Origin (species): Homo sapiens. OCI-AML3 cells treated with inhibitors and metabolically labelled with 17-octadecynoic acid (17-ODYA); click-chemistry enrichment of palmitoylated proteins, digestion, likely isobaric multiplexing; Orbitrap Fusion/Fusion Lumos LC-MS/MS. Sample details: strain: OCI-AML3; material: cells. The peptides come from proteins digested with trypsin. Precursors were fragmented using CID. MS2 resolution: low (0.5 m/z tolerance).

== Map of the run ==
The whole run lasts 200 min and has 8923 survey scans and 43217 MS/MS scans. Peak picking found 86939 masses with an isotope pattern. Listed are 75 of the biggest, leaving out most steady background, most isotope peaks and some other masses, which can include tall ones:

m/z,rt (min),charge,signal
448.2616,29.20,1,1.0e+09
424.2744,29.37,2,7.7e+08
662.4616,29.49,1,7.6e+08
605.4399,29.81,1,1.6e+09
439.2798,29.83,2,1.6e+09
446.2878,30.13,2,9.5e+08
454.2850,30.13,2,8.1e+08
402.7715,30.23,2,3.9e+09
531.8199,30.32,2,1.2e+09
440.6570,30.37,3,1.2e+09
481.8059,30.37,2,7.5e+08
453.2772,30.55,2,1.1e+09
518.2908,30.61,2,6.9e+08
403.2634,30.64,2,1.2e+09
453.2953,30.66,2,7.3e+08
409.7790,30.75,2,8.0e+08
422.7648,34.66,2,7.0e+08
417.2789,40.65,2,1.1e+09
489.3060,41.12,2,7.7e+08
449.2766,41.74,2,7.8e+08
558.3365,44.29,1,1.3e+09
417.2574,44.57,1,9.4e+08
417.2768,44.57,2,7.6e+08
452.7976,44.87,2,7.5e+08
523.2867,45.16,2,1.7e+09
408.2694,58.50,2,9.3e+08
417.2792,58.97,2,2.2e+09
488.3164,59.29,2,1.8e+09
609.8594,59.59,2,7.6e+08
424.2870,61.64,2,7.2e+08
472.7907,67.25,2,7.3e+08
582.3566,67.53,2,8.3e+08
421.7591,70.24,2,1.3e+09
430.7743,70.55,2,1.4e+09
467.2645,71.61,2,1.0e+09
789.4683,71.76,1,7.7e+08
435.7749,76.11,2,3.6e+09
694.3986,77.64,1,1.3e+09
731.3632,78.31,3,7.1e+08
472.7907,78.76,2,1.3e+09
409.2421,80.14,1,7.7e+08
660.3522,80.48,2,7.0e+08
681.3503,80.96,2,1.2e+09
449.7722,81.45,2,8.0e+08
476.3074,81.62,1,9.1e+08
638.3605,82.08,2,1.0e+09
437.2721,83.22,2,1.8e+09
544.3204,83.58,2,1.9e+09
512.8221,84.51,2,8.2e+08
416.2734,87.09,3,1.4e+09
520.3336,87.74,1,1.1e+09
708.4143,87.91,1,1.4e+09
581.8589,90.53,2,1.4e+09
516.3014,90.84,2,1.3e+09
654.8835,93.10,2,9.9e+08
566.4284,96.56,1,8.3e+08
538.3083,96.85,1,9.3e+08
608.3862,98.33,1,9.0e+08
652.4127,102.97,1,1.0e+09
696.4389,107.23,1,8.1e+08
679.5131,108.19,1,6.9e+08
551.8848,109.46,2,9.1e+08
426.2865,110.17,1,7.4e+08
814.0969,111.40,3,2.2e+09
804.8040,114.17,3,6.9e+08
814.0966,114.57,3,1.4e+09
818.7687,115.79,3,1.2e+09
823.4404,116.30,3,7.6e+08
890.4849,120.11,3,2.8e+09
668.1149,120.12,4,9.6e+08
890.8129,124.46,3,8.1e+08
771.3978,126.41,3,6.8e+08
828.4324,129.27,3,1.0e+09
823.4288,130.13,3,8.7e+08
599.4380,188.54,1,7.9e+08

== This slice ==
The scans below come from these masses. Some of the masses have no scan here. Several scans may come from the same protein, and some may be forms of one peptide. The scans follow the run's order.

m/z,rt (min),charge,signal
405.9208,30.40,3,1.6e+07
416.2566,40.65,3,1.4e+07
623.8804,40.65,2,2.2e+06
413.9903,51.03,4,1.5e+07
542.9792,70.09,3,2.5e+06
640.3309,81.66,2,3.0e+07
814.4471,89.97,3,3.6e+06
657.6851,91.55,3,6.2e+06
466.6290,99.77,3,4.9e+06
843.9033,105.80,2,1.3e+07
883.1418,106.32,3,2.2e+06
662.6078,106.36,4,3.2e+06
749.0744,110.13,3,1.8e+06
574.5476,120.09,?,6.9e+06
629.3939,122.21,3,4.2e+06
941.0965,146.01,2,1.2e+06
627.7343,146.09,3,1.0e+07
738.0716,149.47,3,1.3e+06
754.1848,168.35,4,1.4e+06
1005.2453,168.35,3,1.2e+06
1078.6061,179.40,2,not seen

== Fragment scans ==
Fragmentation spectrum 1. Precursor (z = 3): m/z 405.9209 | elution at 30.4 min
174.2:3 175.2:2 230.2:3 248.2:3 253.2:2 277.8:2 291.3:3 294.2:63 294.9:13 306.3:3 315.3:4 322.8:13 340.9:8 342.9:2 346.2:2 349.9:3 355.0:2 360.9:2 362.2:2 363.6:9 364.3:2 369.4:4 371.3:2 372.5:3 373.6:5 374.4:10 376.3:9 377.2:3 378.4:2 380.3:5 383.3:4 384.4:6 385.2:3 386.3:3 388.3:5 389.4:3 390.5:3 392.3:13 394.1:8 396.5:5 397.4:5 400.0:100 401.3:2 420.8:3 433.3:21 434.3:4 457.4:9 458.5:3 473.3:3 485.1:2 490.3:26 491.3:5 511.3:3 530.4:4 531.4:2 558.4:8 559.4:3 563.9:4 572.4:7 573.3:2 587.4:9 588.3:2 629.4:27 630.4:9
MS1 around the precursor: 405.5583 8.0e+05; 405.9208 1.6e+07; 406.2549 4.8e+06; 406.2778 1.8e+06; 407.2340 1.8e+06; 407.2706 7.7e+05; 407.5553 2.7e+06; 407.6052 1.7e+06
Proposed peptide: (tmt)-ALSQPGGK(tmt) (prob. 0.99)
Ion assignments:
174.2 3 unassigned
175.2 2 unassigned
230.2 3 unassigned
248.2 3 unassigned
253.2 2 unassigned
277.8 2 unassigned
291.3 3 unassigned
294.2 63 y4++
294.9 13 unassigned
306.3 3 unassigned
315.3 4 unassigned
322.8 13 unassigned
340.9 8 unassigned
342.9 2 unassigned
346.2 2 unassigned
349.9 3 unassigned
355.0 2 unassigned
360.9 2 unassigned
362.2 2 unassigned
363.6 9 b5++
364.3 2 unassigned
369.4 4 unassigned
371.3 2 unassigned
372.5 3 unassigned
373.6 5 unassigned
374.4 10 unassigned
376.3 9 y1+
377.2 3 y1+ 13C
378.4 2 unassigned
380.3 5 unassigned
383.3 4 unassigned
384.4 6 unassigned
385.2 3 unassigned
386.3 3 a2+
388.3 5 unassigned
389.4 3 unassigned
390.5 3 unassigned
392.3 13 b6++
394.1 8 unassigned
396.5 5 unassigned
397.4 5 unassigned
400.0 100 precursor-H2O+++
401.3 2 unassigned
420.8 3 unassigned
433.3 21 y2+
434.3 4 y2+ 13C
457.4 9 unassigned
458.5 3 unassigned
473.3 3 unassigned
485.1 2 unassigned
490.3 26 y3+
491.3 5 y3+ 13C
511.3 3 unassigned
530.4 4 unassigned
531.4 2 unassigned
558.4 8 unassigned
559.4 3 unassigned
563.9 4 unassigned
572.4 7 unassigned
573.3 2 unassigned
587.4 9 y4+
588.3 2 y4+ 13C
629.4 27 b4+
630.4 9 b4+ 13C

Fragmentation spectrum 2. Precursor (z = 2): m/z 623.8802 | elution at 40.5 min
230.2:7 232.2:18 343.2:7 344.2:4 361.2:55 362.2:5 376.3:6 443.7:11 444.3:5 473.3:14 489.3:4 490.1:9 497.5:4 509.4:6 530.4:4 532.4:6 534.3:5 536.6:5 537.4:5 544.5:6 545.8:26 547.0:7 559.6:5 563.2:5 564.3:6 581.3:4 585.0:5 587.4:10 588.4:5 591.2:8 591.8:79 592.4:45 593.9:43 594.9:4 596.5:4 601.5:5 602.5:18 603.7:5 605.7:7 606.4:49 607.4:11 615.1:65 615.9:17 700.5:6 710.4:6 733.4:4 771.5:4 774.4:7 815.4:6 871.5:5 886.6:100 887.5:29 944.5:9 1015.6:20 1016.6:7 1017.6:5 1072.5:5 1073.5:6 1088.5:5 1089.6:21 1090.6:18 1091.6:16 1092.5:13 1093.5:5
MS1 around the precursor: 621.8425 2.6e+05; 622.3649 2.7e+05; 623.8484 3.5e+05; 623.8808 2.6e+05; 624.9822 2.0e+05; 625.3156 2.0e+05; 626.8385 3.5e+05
Proposed peptide: (tmt)-K(tmt)IADEGR (prob. 0.98)
Ion assignments:
230.2 7 unassigned
232.2 18 y2+
343.2 7 y3-H2O+
344.2 4 unassigned
361.2 55 y3+
362.2 5 y3+ 13C
376.3 6 unassigned
443.7 11 b4++
444.3 5 unassigned
473.3 14 unassigned
489.3 4 unassigned
490.1 9 unassigned
497.5 4 unassigned
509.4 6 unassigned
530.4 4 unassigned
532.4 6 unassigned
534.3 5 unassigned
536.6 5 unassigned
537.4 5 unassigned
544.5 6 unassigned
545.8 26 unassigned
547.0 7 unassigned
559.6 5 a1+
563.2 5 unassigned
564.3 6 unassigned
581.3 4 unassigned
585.0 5 unassigned
587.4 10 b1+
588.4 5 b1+ 13C
591.2 8 unassigned
591.8 79 unassigned
592.4 45 unassigned
593.9 43 unassigned
594.9 4 unassigned
596.5 4 unassigned
601.5 5 unassigned
602.5 18 unassigned
603.7 5 unassigned
605.7 7 unassigned
606.4 49 unassigned
607.4 11 unassigned
615.1 65 precursor-H2O++
615.9 17 unassigned
700.5 6 b2+
710.4 6 unassigned
733.4 4 unassigned
771.5 4 b3+
774.4 7 unassigned
815.4 6 unassigned
871.5 5 unassigned
886.6 100 b4+
887.5 29 b4+ 13C
944.5 9 unassigned
1015.6 20 b5+
1016.6 7 b5+ 13C
1017.6 5 unassigned
1072.5 5 b6+
1073.5 6 unassigned
1088.5 5 unassigned
1089.6 21 unassigned
1090.6 18 unassigned
1091.6 16 unassigned
1092.5 13 unassigned
1093.5 5 unassigned

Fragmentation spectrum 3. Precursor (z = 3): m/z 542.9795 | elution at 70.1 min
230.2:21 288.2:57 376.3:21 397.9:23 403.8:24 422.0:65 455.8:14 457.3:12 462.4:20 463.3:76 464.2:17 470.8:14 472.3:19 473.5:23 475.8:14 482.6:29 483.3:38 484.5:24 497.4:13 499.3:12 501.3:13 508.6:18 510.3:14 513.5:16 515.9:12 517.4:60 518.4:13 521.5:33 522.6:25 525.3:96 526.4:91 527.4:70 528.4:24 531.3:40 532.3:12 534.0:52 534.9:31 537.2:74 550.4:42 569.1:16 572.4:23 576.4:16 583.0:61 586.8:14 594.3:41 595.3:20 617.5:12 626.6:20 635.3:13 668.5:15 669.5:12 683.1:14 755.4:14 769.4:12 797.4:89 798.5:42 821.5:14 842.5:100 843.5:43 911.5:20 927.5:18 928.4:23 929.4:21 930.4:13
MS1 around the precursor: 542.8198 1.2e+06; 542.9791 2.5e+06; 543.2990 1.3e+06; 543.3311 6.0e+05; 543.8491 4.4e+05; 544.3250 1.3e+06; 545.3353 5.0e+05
Proposed peptide: (tmt)-QVHPDTGISSK(tmt) (prob. 0.90); alternatively (tmt)-EQHVAEQISK(tmt) (prob. 0.05)
The fragments do not clearly separate these candidates.
Ion assignments for the first candidate:
230.2 21 unassigned
288.2 57 unassigned
376.3 21 y1+
397.9 23 unassigned
403.8 24 b5++
422.0 65 unassigned
455.8 14 unassigned
457.3 12 b2+
462.4 20 unassigned
463.3 76 y2+
464.2 17 y2+ 13C
470.8 14 unassigned
472.3 19 unassigned
473.5 23 unassigned
475.8 14 unassigned
482.6 29 unassigned
483.3 38 unassigned
484.5 24 unassigned
497.4 13 unassigned
499.3 12 unassigned
501.3 13 unassigned
508.6 18 unassigned
510.3 14 unassigned
513.5 16 unassigned
515.9 12 unassigned
517.4 60 y8++
518.4 13 unassigned
521.5 33 unassigned
522.6 25 unassigned
525.3 96 unassigned
526.4 91 unassigned
527.4 70 unassigned
528.4 24 unassigned
531.3 40 unassigned
532.3 12 unassigned
534.0 52 unassigned
534.9 31 unassigned
537.2 74 precursor-H2O+++
550.4 42 y3+
569.1 16 unassigned
572.4 23 unassigned
576.4 16 b3-H2O+
583.0 61 b9++
586.8 14 unassigned
594.3 41 b3+
595.3 20 b3+ 13C
617.5 12 b10-H2O++
626.6 20 b10++ or y10-H2O++
635.3 13 y10++
668.5 15 unassigned
669.5 12 unassigned
683.1 14 unassigned
755.4 14 unassigned
769.4 12 unassigned
797.4 89 unassigned
798.5 42 unassigned
821.5 14 y6+
842.5 100 unassigned
843.5 43 unassigned
911.5 20 unassigned
927.5 18 unassigned
928.4 23 unassigned
929.4 21 unassigned
930.4 13 unassigned

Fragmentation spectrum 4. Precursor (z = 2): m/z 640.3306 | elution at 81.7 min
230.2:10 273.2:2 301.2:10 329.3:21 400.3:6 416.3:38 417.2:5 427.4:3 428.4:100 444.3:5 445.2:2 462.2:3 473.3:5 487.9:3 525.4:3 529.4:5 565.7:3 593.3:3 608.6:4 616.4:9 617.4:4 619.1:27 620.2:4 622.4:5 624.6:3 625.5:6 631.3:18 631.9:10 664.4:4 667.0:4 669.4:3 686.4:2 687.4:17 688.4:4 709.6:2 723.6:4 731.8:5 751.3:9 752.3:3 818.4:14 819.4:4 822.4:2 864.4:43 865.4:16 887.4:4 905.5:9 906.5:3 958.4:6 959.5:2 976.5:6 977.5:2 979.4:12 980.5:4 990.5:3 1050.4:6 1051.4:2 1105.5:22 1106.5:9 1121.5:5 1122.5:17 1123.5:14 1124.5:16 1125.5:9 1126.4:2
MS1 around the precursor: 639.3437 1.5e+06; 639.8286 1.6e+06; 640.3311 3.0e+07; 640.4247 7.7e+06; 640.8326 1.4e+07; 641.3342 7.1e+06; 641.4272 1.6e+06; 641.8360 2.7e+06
Proposed peptide: (tmt)-ADLSAMSAER (prob. 0.99)
Ion assignments:
230.2 10 unassigned
273.2 2 a1+
301.2 10 b1+
329.3 21 unassigned
400.3 6 unassigned
416.3 38 b2+
417.2 5 b2+ 13C
427.4 3 unassigned
428.4 100 unassigned
444.3 5 unassigned
445.2 2 unassigned
462.2 3 y4+
473.3 5 unassigned
487.9 3 unassigned
525.4 3 unassigned
529.4 5 b3+
565.7 3 unassigned
593.3 3 y5+
608.6 4 unassigned
616.4 9 b4+
617.4 4 b4+ 13C
619.1 27 unassigned
620.2 4 unassigned
622.4 5 unassigned
624.6 3 unassigned
625.5 6 unassigned
631.3 18 precursor-H2O++
631.9 10 unassigned
664.4 4 y6+
667.0 4 unassigned
669.4 3 b5-H2O+
686.4 2 unassigned
687.4 17 b5+
688.4 4 b5+ 13C
709.6 2 unassigned
723.6 4 unassigned
731.8 5 unassigned
751.3 9 y7+
752.3 3 y7+ 13C
818.4 14 b6+
819.4 4 b6+ 13C
822.4 2 unassigned
864.4 43 y8+
865.4 16 y8+ 13C
887.4 4 b7-H2O+
905.5 9 b7+
906.5 3 b7+ 13C
958.4 6 b8-H2O+
959.5 2 b8-H2O+ 13C
976.5 6 b8+
977.5 2 b8+ 13C
979.4 12 y9+
980.5 4 y9+ 13C
990.5 3 unassigned
1050.4 6 unassigned
1051.4 2 unassigned
1105.5 22 b9+
1106.5 9 b9+ 13C
1121.5 5 unassigned
1122.5 17 unassigned
1123.5 14 unassigned
1124.5 16 unassigned
1125.5 9 unassigned
1126.4 2 unassigned

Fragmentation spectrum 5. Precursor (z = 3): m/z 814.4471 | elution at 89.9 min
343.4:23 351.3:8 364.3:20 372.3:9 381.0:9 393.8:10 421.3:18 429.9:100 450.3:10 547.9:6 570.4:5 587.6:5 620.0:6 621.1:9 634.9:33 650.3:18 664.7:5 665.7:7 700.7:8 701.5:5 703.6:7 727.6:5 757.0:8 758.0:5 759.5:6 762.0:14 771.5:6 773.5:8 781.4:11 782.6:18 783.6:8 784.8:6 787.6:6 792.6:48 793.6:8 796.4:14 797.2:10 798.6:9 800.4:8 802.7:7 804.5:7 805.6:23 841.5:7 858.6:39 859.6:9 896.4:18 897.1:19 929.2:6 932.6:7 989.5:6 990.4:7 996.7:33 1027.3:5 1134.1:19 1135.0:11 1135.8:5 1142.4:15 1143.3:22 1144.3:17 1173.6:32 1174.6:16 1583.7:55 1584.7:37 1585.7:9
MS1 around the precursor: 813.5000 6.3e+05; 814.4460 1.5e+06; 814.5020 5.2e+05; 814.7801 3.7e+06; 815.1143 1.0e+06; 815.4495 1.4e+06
Proposed peptide: (tmt)-K(tmt)RDPPSEPSPLEAEFQR (prob. 0.99)
Ion assignments:
343.4 23 unassigned
351.3 8 unassigned
364.3 20 unassigned
372.3 9 b2++
381.0 9 unassigned
393.8 10 unassigned
421.3 18 unassigned
429.9 100 b3++
450.3 10 y3+
547.9 6 unassigned
570.4 5 b6++
587.6 5 unassigned
620.0 6 unassigned
621.1 9 unassigned
634.9 33 b7++
650.3 18 y5+
664.7 5 unassigned
665.7 7 unassigned
700.7 8 unassigned
701.5 5 unassigned
703.6 7 unassigned
727.6 5 unassigned
757.0 8 unassigned
758.0 5 unassigned
759.5 6 unassigned
762.0 14 unassigned
771.5 6 unassigned
773.5 8 unassigned
781.4 11 unassigned
782.6 18 unassigned
783.6 8 unassigned
784.8 6 unassigned
787.6 6 unassigned
792.6 48 y14++
793.6 8 unassigned
796.4 14 unassigned
797.2 10 unassigned
798.6 9 unassigned
800.4 8 unassigned
802.7 7 unassigned
804.5 7 unassigned
805.6 23 unassigned
841.5 7 unassigned
858.6 39 b3+
859.6 9 b3+ 13C
896.4 18 b12++
897.1 19 unassigned
929.2 6 unassigned
932.6 7 unassigned
989.5 6 y8+
990.4 7 unassigned
996.7 33 b14++
1027.3 5 unassigned
1134.1 19 b16++
1135.0 11 unassigned
1135.8 5 unassigned
1142.4 15 unassigned
1143.3 22 unassigned
1144.3 17 unassigned
1173.6 32 y10+
1174.6 16 y10+ 13C
1583.7 55 y14+
1584.7 37 y14+ 13C
1585.7 9 unassigned

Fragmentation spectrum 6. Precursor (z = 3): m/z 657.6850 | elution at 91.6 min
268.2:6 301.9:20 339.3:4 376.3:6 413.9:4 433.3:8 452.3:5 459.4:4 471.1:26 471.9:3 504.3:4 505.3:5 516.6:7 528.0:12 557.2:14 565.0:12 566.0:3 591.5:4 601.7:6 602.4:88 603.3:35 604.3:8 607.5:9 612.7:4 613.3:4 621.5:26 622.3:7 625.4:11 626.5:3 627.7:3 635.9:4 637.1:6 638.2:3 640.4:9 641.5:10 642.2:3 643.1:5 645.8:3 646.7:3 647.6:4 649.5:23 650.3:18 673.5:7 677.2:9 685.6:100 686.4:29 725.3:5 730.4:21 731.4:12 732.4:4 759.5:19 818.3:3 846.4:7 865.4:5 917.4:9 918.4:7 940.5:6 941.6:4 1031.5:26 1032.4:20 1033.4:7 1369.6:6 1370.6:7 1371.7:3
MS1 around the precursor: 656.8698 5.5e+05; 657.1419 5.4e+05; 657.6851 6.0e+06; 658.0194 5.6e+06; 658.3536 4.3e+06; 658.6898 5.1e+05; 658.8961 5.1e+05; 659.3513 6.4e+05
Proposed peptide: (tmt)-QDANC(cam)VNPLGAPEK(tmt) (prob. 0.99)
Ion assignments:
268.2 6 unassigned
301.9 20 y3++
339.3 4 unassigned
376.3 6 y1+
413.9 4 unassigned
433.3 8 unassigned
452.3 5 unassigned
459.4 4 unassigned
471.1 26 y7++
471.9 3 unassigned
504.3 4 unassigned
505.3 5 y2+
516.6 7 unassigned
528.0 12 y8++
557.2 14 unassigned
565.0 12 b8++
566.0 3 unassigned
591.5 4 unassigned
601.7 6 unassigned
602.4 88 y3+
603.3 35 y3+ 13C
604.3 8 unassigned
607.5 9 unassigned
612.7 4 unassigned
613.3 4 unassigned
621.5 26 b9++
622.3 7 unassigned
625.4 11 unassigned
626.5 3 unassigned
627.7 3 unassigned
635.9 4 unassigned
637.1 6 unassigned
638.2 3 unassigned
640.4 9 b4-H2O+
641.5 10 unassigned
642.2 3 unassigned
643.1 5 unassigned
645.8 3 unassigned
646.7 3 unassigned
647.6 4 unassigned
649.5 23 unassigned
650.3 18 unassigned
673.5 7 y4+
677.2 9 unassigned
685.6 100 b11++
686.4 29 unassigned
725.3 5 unassigned
730.4 21 y5+
731.4 12 y5+ 13C
732.4 4 unassigned
759.5 19 unassigned
818.3 3 b5+
846.4 7 unassigned
865.4 5 unassigned
917.4 9 b6+
918.4 7 unassigned
940.5 6 y7+
941.6 4 y7+ 13C
1031.5 26 b7+
1032.4 20 b7+ 13C
1033.4 7 unassigned
1369.6 6 b11+
1370.6 7 unassigned
1371.7 3 unassigned

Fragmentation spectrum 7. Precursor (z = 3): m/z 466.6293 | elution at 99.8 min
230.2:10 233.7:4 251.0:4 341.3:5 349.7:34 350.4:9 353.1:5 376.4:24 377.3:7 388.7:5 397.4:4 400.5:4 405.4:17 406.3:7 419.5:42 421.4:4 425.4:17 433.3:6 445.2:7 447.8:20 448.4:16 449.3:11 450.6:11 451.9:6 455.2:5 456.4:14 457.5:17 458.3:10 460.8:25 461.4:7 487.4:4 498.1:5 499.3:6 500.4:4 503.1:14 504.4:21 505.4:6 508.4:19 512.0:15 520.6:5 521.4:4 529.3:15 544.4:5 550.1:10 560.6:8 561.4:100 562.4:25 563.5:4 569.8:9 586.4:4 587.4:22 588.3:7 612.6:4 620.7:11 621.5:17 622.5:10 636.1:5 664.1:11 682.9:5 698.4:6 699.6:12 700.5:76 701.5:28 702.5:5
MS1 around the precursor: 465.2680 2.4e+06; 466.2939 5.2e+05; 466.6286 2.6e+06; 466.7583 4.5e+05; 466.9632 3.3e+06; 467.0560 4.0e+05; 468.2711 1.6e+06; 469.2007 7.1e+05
Proposed peptide: (tmt)-LLMLHGQK(tmt) (prob. 0.99)
Ion assignments:
230.2 10 unassigned
233.7 4 unassigned
251.0 4 unassigned
341.3 5 unassigned
349.7 34 y4++
350.4 9 unassigned
353.1 5 unassigned
376.4 24 y1+
377.3 7 y1+ 13C
388.7 5 unassigned
397.4 4 unassigned
400.5 4 unassigned
405.4 17 unassigned
406.3 7 unassigned
419.5 42 b5++
421.4 4 unassigned
425.4 17 unassigned
433.3 6 unassigned
445.2 7 unassigned
447.8 20 b6++
448.4 16 unassigned
449.3 11 unassigned
450.6 11 unassigned
451.9 6 unassigned
455.2 5 unassigned
456.4 14 b2+
457.5 17 unassigned
458.3 10 unassigned
460.8 25 precursor-H2O+++
461.4 7 unassigned
487.4 4 y2-NH3+
498.1 5 unassigned
499.3 6 unassigned
500.4 4 unassigned
503.1 14 unassigned
504.4 21 y2+
505.4 6 y2+ 13C
508.4 19 unassigned
512.0 15 b7++
520.6 5 unassigned
521.4 4 unassigned
529.3 15 unassigned
544.4 5 y3-NH3+
550.1 10 unassigned
560.6 8 unassigned
561.4 100 y3+
562.4 25 y3+ 13C
563.5 4 unassigned
569.8 9 unassigned
586.4 4 unassigned
587.4 22 b3+
588.3 7 b3+ 13C
612.6 4 unassigned
620.7 11 unassigned
621.5 17 unassigned
622.5 10 unassigned
636.1 5 unassigned
664.1 11 unassigned
682.9 5 unassigned
698.4 6 y4+
699.6 12 unassigned
700.5 76 b4+
701.5 28 b4+ 13C
702.5 5 unassigned

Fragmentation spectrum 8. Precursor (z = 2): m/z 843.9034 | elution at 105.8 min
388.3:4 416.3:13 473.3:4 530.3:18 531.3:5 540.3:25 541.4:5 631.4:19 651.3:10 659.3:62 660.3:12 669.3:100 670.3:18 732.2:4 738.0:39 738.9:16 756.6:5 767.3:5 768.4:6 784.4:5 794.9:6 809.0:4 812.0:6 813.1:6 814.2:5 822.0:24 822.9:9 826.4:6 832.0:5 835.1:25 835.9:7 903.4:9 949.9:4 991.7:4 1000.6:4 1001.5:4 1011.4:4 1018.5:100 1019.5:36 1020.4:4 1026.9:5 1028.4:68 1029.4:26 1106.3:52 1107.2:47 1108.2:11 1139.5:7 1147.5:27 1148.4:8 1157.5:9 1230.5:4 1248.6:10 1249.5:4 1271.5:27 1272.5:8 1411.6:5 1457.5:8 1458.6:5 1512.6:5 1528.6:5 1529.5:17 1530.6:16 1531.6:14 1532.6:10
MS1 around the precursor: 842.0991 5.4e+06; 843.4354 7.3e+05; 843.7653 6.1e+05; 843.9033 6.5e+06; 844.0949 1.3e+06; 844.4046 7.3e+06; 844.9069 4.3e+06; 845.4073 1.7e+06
Proposed peptide: (tmt)-WNEPFDETYTR (prob. 0.99)
Ion assignments:
388.3 4 a1+
416.3 13 b1+
473.3 4 unassigned
530.3 18 b2+
531.3 5 b2+ 13C
540.3 25 y4+
541.4 5 y4+ 13C
631.4 19 a3+
651.3 10 y5-H2O+
659.3 62 b3+
660.3 12 b3+ 13C
669.3 100 y5+
670.3 18 y5+ 13C
732.2 4 unassigned
738.0 39 unassigned
738.9 16 unassigned
756.6 5 unassigned
767.3 5 y6-NH3+
768.4 6 unassigned
784.4 5 y6+
794.9 6 unassigned
809.0 4 unassigned
812.0 6 unassigned
813.1 6 unassigned
814.2 5 unassigned
822.0 24 unassigned
822.9 9 unassigned
826.4 6 unassigned
832.0 5 unassigned
835.1 25 precursor-H2O++
835.9 7 unassigned
903.4 9 b5+
949.9 4 unassigned
991.7 4 unassigned
1000.6 4 b6-H2O+
1001.5 4 unassigned
1011.4 4 y8-NH3+
1018.5 100 b6+
1019.5 36 b6+ 13C
1020.4 4 unassigned
1026.9 5 unassigned
1028.4 68 y8+
1029.4 26 y8+ 13C
1106.3 52 unassigned
1107.2 47 unassigned
1108.2 11 unassigned
1139.5 7 y9-H2O+
1147.5 27 b7+
1148.4 8 b7+ 13C
1157.5 9 y9+
1230.5 4 b8-H2O+
1248.6 10 b8+
1249.5 4 b8+ 13C
1271.5 27 y10+
1272.5 8 y10+ 13C
1411.6 5 b9+
1457.5 8 unassigned
1458.6 5 unassigned
1512.6 5 b10+
1528.6 5 unassigned
1529.5 17 unassigned
1530.6 16 unassigned
1531.6 14 unassigned
1532.6 10 unassigned

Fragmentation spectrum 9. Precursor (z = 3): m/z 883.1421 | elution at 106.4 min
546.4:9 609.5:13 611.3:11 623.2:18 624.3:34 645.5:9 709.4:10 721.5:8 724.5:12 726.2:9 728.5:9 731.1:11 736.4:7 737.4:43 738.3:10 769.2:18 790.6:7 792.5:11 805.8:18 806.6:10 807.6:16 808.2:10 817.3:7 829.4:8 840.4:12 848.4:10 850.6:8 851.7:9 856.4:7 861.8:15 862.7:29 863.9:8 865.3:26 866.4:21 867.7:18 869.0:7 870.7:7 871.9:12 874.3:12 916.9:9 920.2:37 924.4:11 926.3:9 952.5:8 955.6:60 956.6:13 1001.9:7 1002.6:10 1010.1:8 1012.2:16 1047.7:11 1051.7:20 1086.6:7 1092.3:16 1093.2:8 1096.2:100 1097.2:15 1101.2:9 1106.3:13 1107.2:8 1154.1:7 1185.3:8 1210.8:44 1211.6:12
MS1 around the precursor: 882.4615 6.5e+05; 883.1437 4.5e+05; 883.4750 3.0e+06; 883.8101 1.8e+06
Proposed peptide: NIDNPALADIYTEHAHQVVVAK(tmt) (prob. 0.99)
Ion assignments:
546.4 9 y3+
609.5 13 unassigned
611.3 11 unassigned
623.2 18 unassigned
624.3 34 unassigned
645.5 9 y4+
709.4 10 unassigned
721.5 8 unassigned
724.5 12 y11++
726.2 9 unassigned
728.5 9 unassigned
731.1 11 unassigned
736.4 7 unassigned
737.4 43 unassigned
738.3 10 unassigned
769.2 18 unassigned
790.6 7 unassigned
792.5 11 unassigned
805.8 18 unassigned
806.6 10 unassigned
807.6 16 unassigned
808.2 10 unassigned
817.3 7 unassigned
829.4 8 unassigned
840.4 12 unassigned
848.4 10 unassigned
850.6 8 unassigned
851.7 9 unassigned
856.4 7 unassigned
861.8 15 unassigned
862.7 29 y13++
863.9 8 unassigned
865.3 26 unassigned
866.4 21 unassigned
867.7 18 unassigned
869.0 7 unassigned
870.7 7 unassigned
871.9 12 unassigned
874.3 12 unassigned
916.9 9 unassigned
920.2 37 y14++
924.4 11 b9+
926.3 9 unassigned
952.5 8 b17++
955.6 60 y15++
956.6 13 unassigned
1001.9 7 b18++
1002.6 10 unassigned
1010.1 8 unassigned
1012.2 16 y16++
1047.7 11 y17++
1051.7 20 b19++
1086.6 7 unassigned
1092.3 16 unassigned
1093.2 8 unassigned
1096.2 100 y18++
1097.2 15 unassigned
1101.2 9 b20++
1106.3 13 unassigned
1107.2 8 unassigned
1154.1 7 unassigned
1185.3 8 unassigned
1210.8 44 y20++
1211.6 12 unassigned

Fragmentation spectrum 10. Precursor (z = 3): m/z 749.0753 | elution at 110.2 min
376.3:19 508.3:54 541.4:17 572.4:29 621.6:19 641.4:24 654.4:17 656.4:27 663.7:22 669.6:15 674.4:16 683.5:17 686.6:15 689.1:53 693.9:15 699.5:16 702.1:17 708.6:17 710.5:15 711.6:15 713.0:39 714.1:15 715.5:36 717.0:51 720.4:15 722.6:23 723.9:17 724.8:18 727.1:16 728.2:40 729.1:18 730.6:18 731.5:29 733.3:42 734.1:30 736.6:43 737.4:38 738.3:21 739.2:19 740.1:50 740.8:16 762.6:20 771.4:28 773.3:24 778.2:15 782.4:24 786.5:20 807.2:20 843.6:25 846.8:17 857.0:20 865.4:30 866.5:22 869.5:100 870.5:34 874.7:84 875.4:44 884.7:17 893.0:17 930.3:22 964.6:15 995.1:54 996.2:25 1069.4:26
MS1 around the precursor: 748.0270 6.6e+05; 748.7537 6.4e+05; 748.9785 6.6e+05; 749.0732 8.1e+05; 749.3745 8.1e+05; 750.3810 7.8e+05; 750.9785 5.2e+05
Proposed peptide: (tmt)-TLQPSLPEEGVELDPHVR (prob. 0.65); alternatively anything else (prob. 0.35)
Ion assignments:
376.3 19 unassigned
508.3 54 y4+
541.4 17 unassigned
572.4 29 b3+
621.6 19 unassigned
641.4 24 b10++ or a4+
654.4 17 unassigned
656.4 27 unassigned
663.7 22 unassigned
669.6 15 unassigned
674.4 16 unassigned
683.5 17 unassigned
686.6 15 unassigned
689.1 53 y12++
693.9 15 unassigned
699.5 16 unassigned
702.1 17 unassigned
708.6 17 unassigned
710.5 15 unassigned
711.6 15 unassigned
713.0 39 unassigned
714.1 15 unassigned
715.5 36 unassigned
717.0 51 unassigned
720.4 15 unassigned
722.6 23 unassigned
723.9 17 unassigned
724.8 18 unassigned
727.1 16 unassigned
728.2 40 unassigned
729.1 18 unassigned
730.6 18 unassigned
731.5 29 unassigned
733.3 42 unassigned
734.1 30 unassigned
736.6 43 y6+ or y13-H2O++
737.4 38 unassigned
738.3 21 unassigned
739.2 19 unassigned
740.1 50 unassigned
740.8 16 unassigned
762.6 20 unassigned
771.4 28 unassigned
773.3 24 unassigned
778.2 15 unassigned
782.4 24 unassigned
786.5 20 unassigned
807.2 20 unassigned
843.6 25 unassigned
846.8 17 unassigned
857.0 20 unassigned
865.4 30 y7+
866.5 22 unassigned
869.5 100 b6+ or b14++
870.5 34 unassigned
874.7 84 unassigned
875.4 44 unassigned
884.7 17 unassigned
893.0 17 unassigned
930.3 22 unassigned
964.6 15 y8+
995.1 54 unassigned
996.2 25 unassigned
1069.4 26 unassigned

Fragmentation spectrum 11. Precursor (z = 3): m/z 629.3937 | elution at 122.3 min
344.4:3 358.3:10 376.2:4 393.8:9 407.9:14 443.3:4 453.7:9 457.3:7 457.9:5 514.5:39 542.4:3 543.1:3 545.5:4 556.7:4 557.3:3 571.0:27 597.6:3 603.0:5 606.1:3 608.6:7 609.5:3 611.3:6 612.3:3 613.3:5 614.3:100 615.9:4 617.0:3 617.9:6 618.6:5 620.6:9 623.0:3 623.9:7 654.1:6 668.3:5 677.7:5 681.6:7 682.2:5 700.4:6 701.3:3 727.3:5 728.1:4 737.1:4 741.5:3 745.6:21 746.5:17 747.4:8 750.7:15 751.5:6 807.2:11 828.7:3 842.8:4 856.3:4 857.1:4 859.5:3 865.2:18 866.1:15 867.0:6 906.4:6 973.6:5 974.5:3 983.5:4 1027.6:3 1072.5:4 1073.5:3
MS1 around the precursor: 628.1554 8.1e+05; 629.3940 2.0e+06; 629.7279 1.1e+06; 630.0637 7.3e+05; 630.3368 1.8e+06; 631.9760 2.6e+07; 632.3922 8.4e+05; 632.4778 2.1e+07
Proposed peptide: (tmt)-K(tmt)QVVNIPS(fo)FIVR (prob. 0.85); alternatively anything else (prob. 0.15)
Ion assignments:
344.4 3 unassigned
358.3 10 b2++
376.2 4 unassigned
393.8 9 unassigned
407.9 14 b3++
443.3 4 unassigned
453.7 9 unassigned
457.3 7 unassigned
457.9 5 unassigned
514.5 39 b5++
542.4 3 unassigned
543.1 3 unassigned
545.5 4 unassigned
556.7 4 unassigned
557.3 3 unassigned
571.0 27 b6++
597.6 3 unassigned
603.0 5 unassigned
606.1 3 unassigned
608.6 7 unassigned
609.5 3 unassigned
611.3 6 unassigned
612.3 3 unassigned
613.3 5 unassigned
614.3 100 unassigned
615.9 4 unassigned
617.0 3 unassigned
617.9 6 unassigned
618.6 5 unassigned
620.6 9 unassigned
623.0 3 unassigned
623.9 7 unassigned
654.1 6 unassigned
668.3 5 unassigned
677.7 5 unassigned
681.6 7 unassigned
682.2 5 unassigned
700.4 6 unassigned
701.3 3 unassigned
727.3 5 unassigned
728.1 4 unassigned
737.1 4 unassigned
741.5 3 unassigned
745.6 21 unassigned
746.5 17 unassigned
747.4 8 unassigned
750.7 15 b9++
751.5 6 unassigned
807.2 11 b10++
828.7 3 unassigned
842.8 4 unassigned
856.3 4 unassigned
857.1 4 unassigned
859.5 3 y7+
865.2 18 unassigned
866.1 15 unassigned
867.0 6 unassigned
906.4 6 unassigned
973.6 5 y8+
974.5 3 y8+ 13C
983.5 4 unassigned
1027.6 3 b5+
1072.5 4 y9+
1073.5 3 y9+ 13C

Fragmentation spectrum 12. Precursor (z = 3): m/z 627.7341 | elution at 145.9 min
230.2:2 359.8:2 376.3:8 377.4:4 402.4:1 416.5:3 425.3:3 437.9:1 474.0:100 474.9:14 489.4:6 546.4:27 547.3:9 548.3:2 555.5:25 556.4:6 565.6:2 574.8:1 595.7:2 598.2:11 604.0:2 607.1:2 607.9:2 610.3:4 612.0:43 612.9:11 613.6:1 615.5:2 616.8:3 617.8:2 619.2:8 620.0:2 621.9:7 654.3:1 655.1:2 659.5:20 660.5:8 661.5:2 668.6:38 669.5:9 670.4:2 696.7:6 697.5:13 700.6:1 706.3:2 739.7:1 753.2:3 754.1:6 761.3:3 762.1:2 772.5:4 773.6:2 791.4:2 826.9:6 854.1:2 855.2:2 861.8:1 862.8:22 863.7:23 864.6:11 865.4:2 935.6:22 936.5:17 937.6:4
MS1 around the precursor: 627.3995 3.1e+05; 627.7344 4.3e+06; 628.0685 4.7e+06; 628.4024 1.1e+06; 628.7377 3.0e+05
Proposed peptide: (tmt)-MK(tmt)LDYILGLK(tmt) (prob. 0.99)
Ion assignments:
230.2 2 unassigned
359.8 2 b2++
376.3 8 y1+
377.4 4 unassigned
402.4 1 unassigned
416.5 3 unassigned
425.3 3 unassigned
437.9 1 unassigned
474.0 100 b4++
474.9 14 unassigned
489.4 6 y2+
546.4 27 y3+
547.3 9 y3+ 13C
548.3 2 unassigned
555.5 25 b5++
556.4 6 unassigned
565.6 2 unassigned
574.8 1 unassigned
595.7 2 unassigned
598.2 11 unassigned
604.0 2 unassigned
607.1 2 unassigned
607.9 2 unassigned
610.3 4 unassigned
612.0 43 b6++
612.9 11 unassigned
613.6 1 unassigned
615.5 2 unassigned
616.8 3 unassigned
617.8 2 unassigned
619.2 8 unassigned
620.0 2 unassigned
621.9 7 unassigned
654.3 1 unassigned
655.1 2 unassigned
659.5 20 y4+
660.5 8 y4+ 13C
661.5 2 unassigned
668.6 38 b7++
669.5 9 unassigned
670.4 2 unassigned
696.7 6 unassigned
697.5 13 unassigned
700.6 1 unassigned
706.3 2 unassigned
739.7 1 unassigned
753.2 3 unassigned
754.1 6 unassigned
761.3 3 unassigned
762.1 2 unassigned
772.5 4 y5+
773.6 2 y5+ 13C
791.4 2 unassigned
826.9 6 unassigned
854.1 2 unassigned
855.2 2 unassigned
861.8 1 unassigned
862.8 22 unassigned
863.7 23 unassigned
864.6 11 unassigned
865.4 2 unassigned
935.6 22 y6+
936.5 17 unassigned
937.6 4 unassigned

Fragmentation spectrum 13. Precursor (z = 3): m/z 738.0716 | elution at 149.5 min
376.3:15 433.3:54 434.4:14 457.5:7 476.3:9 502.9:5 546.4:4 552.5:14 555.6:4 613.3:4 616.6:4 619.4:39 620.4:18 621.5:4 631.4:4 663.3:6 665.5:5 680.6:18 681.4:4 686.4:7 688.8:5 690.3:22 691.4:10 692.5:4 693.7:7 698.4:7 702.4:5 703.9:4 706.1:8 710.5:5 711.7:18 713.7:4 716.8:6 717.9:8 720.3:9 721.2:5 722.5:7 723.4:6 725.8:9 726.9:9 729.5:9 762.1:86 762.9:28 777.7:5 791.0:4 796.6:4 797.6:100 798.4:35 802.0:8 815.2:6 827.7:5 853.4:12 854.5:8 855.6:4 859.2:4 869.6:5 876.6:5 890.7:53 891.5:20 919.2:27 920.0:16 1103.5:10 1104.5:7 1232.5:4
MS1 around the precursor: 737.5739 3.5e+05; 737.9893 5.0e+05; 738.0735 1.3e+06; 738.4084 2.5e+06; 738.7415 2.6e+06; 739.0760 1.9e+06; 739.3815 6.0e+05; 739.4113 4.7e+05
Proposed peptide: (tmt)-VFPLSC(cam)AVQQYAWGK(tmt) (prob. 0.99)
Ion assignments:
376.3 15 y1+
433.3 54 y2+
434.4 14 y2+ 13C
457.5 7 unassigned
476.3 9 b2+
502.9 5 b7++
546.4 4 unassigned
552.5 14 b8++
555.6 4 unassigned
613.3 4 unassigned
616.6 4 unassigned
619.4 39 y3+
620.4 18 y3+ 13C
621.5 4 unassigned
631.4 4 unassigned
663.3 6 unassigned
665.5 5 unassigned
680.6 18 b10++
681.4 4 unassigned
686.4 7 b4+
688.8 5 unassigned
690.3 22 y4+
691.4 10 y4+ 13C
692.5 4 unassigned
693.7 7 unassigned
698.4 7 unassigned
702.4 5 unassigned
703.9 4 unassigned
706.1 8 unassigned
710.5 5 unassigned
711.7 18 unassigned
713.7 4 unassigned
716.8 6 unassigned
717.9 8 unassigned
720.3 9 y10++
721.2 5 unassigned
722.5 7 unassigned
723.4 6 unassigned
725.8 9 unassigned
726.9 9 unassigned
729.5 9 unassigned
762.1 86 b11++
762.9 28 unassigned
777.7 5 unassigned
791.0 4 unassigned
796.6 4 unassigned
797.6 100 b12++
798.4 35 unassigned
802.0 8 unassigned
815.2 6 unassigned
827.7 5 unassigned
853.4 12 y5+
854.5 8 y5+ 13C
855.6 4 unassigned
859.2 4 unassigned
869.6 5 unassigned
876.6 5 unassigned
890.7 53 b13++
891.5 20 unassigned
919.2 27 b14++
920.0 16 unassigned
1103.5 10 b8+
1104.5 7 b8+ 13C
1232.5 4 unassigned

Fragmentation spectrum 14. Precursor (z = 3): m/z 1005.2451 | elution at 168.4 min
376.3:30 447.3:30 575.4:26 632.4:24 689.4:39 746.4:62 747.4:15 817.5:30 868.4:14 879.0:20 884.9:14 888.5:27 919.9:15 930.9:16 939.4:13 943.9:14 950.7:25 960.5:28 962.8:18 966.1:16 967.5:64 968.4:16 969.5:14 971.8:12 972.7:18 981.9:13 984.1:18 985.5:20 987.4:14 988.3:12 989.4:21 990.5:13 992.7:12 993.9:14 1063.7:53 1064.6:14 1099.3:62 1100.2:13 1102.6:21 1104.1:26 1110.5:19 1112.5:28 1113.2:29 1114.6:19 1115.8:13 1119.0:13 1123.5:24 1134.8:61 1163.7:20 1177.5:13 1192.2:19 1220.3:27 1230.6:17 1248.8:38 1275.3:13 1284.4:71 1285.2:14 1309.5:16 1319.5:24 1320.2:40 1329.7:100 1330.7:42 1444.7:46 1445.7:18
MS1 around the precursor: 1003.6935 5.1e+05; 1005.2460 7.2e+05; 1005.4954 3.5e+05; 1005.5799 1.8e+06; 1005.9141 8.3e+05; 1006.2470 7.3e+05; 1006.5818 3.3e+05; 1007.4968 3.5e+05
Proposed peptide: (tmt)-APFPLYALQVDPSTGLLIAAGGGGAAK(tmt) (prob. 0.99)
Ion assignments:
376.3 30 y1+
447.3 30 y2+
575.4 26 y4+
632.4 24 y5+
689.4 39 y6+
746.4 62 y7+
747.4 15 y7+ 13C
817.5 30 y8+
868.4 14 unassigned
879.0 20 unassigned
884.9 14 unassigned
888.5 27 y9+
919.9 15 unassigned
930.9 16 unassigned
939.4 13 unassigned
943.9 14 unassigned
950.7 25 b16++
960.5 28 unassigned
962.8 18 unassigned
966.1 16 unassigned
967.5 64 unassigned
968.4 16 unassigned
969.5 14 unassigned
971.8 12 unassigned
972.7 18 unassigned
981.9 13 unassigned
984.1 18 unassigned
985.5 20 unassigned
987.4 14 unassigned
988.3 12 unassigned
989.4 21 b7+
990.5 13 b7+ 13C
992.7 12 unassigned
993.9 14 unassigned
1063.7 53 b18++
1064.6 14 unassigned
1099.3 62 b19++
1100.2 13 unassigned
1102.6 21 b8+
1104.1 26 unassigned
1110.5 19 unassigned
1112.5 28 unassigned
1113.2 29 unassigned
1114.6 19 y11+
1115.8 13 y11+ 13C
1119.0 13 unassigned
1123.5 24 unassigned
1134.8 61 b20++
1163.7 20 unassigned
1177.5 13 unassigned
1192.2 19 unassigned
1220.3 27 b23++
1230.6 17 b9+
1248.8 38 b24++
1275.3 13 b25-H2O++
1284.4 71 b25++
1285.2 14 unassigned
1309.5 16 unassigned
1319.5 24 unassigned
1320.2 40 b26++
1329.7 100 b10+
1330.7 42 b10+ 13C
1444.7 46 b11+
1445.7 18 b11+ 13C

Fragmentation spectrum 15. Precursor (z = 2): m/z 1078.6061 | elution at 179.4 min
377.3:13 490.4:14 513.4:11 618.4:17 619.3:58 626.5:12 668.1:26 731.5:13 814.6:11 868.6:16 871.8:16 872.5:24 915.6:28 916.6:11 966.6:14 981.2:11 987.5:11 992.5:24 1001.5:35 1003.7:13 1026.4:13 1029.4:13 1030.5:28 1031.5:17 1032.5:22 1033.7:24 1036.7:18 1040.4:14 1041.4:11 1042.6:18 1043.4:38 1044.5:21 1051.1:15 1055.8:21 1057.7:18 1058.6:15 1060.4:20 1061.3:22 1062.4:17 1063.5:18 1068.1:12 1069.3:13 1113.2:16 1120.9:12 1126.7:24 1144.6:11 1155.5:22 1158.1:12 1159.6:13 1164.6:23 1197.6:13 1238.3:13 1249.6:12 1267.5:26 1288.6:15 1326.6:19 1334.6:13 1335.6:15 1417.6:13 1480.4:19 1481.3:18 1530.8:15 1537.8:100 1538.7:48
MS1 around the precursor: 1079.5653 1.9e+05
Proposed peptide: (tmt)-FLEPYIYPLVSPFVSR (prob. 0.90)
Ion assignments:
377.3 13 b1+
490.4 14 b2+
513.4 11 unassigned
618.4 17 unassigned
619.3 58 b3+
626.5 12 unassigned
668.1 26 unassigned
731.5 13 unassigned
814.6 11 unassigned
868.6 16 unassigned
871.8 16 unassigned
872.5 24 unassigned
915.6 28 unassigned
916.6 11 unassigned
966.6 14 unassigned
981.2 11 unassigned
987.5 11 unassigned
992.5 24 b6+
1001.5 35 y9+
1003.7 13 unassigned
1026.4 13 unassigned
1029.4 13 unassigned
1030.5 28 unassigned
1031.5 17 unassigned
1032.5 22 unassigned
1033.7 24 unassigned
1036.7 18 unassigned
1040.4 14 unassigned
1041.4 11 unassigned
1042.6 18 unassigned
1043.4 38 unassigned
1044.5 21 unassigned
1051.1 15 unassigned
1055.8 21 unassigned
1057.7 18 unassigned
1058.6 15 unassigned
1060.4 20 unassigned
1061.3 22 unassigned
1062.4 17 unassigned
1063.5 18 unassigned
1068.1 12 unassigned
1069.3 13 unassigned
1113.2 16 unassigned
1120.9 12 unassigned
1126.7 24 unassigned
1144.6 11 unassigned
1155.5 22 b7+
1158.1 12 unassigned
1159.6 13 unassigned
1164.6 23 y10+
1197.6 13 unassigned
1238.3 13 unassigned
1249.6 12 unassigned
1267.5 26 unassigned
1288.6 15 unassigned
1326.6 19 unassigned
1334.6 13 unassigned
1335.6 15 unassigned
1417.6 13 unassigned
1480.4 19 unassigned
1481.3 18 unassigned
1530.8 15 unassigned
1537.8 100 y13+
1538.7 48 y13+ 13C

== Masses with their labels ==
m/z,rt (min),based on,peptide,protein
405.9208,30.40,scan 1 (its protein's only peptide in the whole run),(tmt)-ALSQPGGK(tmt),DUSP26 (rests on one peptide)
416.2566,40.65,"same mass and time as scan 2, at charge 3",(tmt)-K(tmt)IADEGR,PTPRC
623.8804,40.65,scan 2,(tmt)-K(tmt)IADEGR,PTPRC
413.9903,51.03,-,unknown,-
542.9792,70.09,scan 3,(tmt)-QVHPDTGISSK(tmt),H2BC5 (or a close relative)
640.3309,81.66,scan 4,(tmt)-ADLSAMSAER,SERPINB9
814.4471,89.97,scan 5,(tmt)-K(tmt)RDPPSEPSPLEAEFQR,PTPRC
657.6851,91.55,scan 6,(tmt)-QDANC(cam)VNPLGAPEK(tmt),PTPRC
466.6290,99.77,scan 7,(tmt)-LLMLHGQK(tmt),PWP2
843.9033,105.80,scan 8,(tmt)-WNEPFDETYTR,SERPINB9
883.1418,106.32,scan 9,NIDNPALADIYTEHAHQVVVAK(tmt),WDR1
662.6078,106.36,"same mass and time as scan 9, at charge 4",NIDNPALADIYTEHAHQVVVAK(tmt),WDR1
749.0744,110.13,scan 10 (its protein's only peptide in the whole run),(tmt)-TLQPSLPEEGVELDPHVR (uncertain),"DOCK8, if the peptide is right (rests on one peptide)"
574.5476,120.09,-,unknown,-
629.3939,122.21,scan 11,(tmt)-K(tmt)QVVNIPS(fo)FIVR,RPS9
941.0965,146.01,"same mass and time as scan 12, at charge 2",(tmt)-MK(tmt)LDYILGLK(tmt),RPS9
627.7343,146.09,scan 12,(tmt)-MK(tmt)LDYILGLK(tmt),RPS9
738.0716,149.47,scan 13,(tmt)-VFPLSC(cam)AVQQYAWGK(tmt),MPI
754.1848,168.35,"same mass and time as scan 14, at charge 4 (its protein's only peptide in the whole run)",(tmt)-APFPLYALQVDPSTGLLIAAGGGGAAK(tmt),PREB (rests on one peptide)
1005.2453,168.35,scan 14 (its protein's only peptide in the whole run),(tmt)-APFPLYALQVDPSTGLLIAAGGGGAAK(tmt),PREB (rests on one peptide)
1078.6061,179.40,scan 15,(tmt)-FLEPYIYPLVSPFVSR,C18orf32

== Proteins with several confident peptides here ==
- Scans 2, 5 and 6: 3 peptides of Receptor-type tyrosine-protein phosphatase C (PTPRC, P08575). These scans cover residues 645-651, 934-950 and 1257-1270 of its 1306 residues.
- Scans 4 and 8: 2 peptides of Serpin B9 (SERPINB9, P50453). These scans cover residues 171-181 and 298-307 of its 376 residues.
- Scans 11 and 12: 2 peptides of Small ribosomal subunit protein uS4 (RPS9, P46781). These scans cover residues 92-101 and 139-150 of its 194 residues.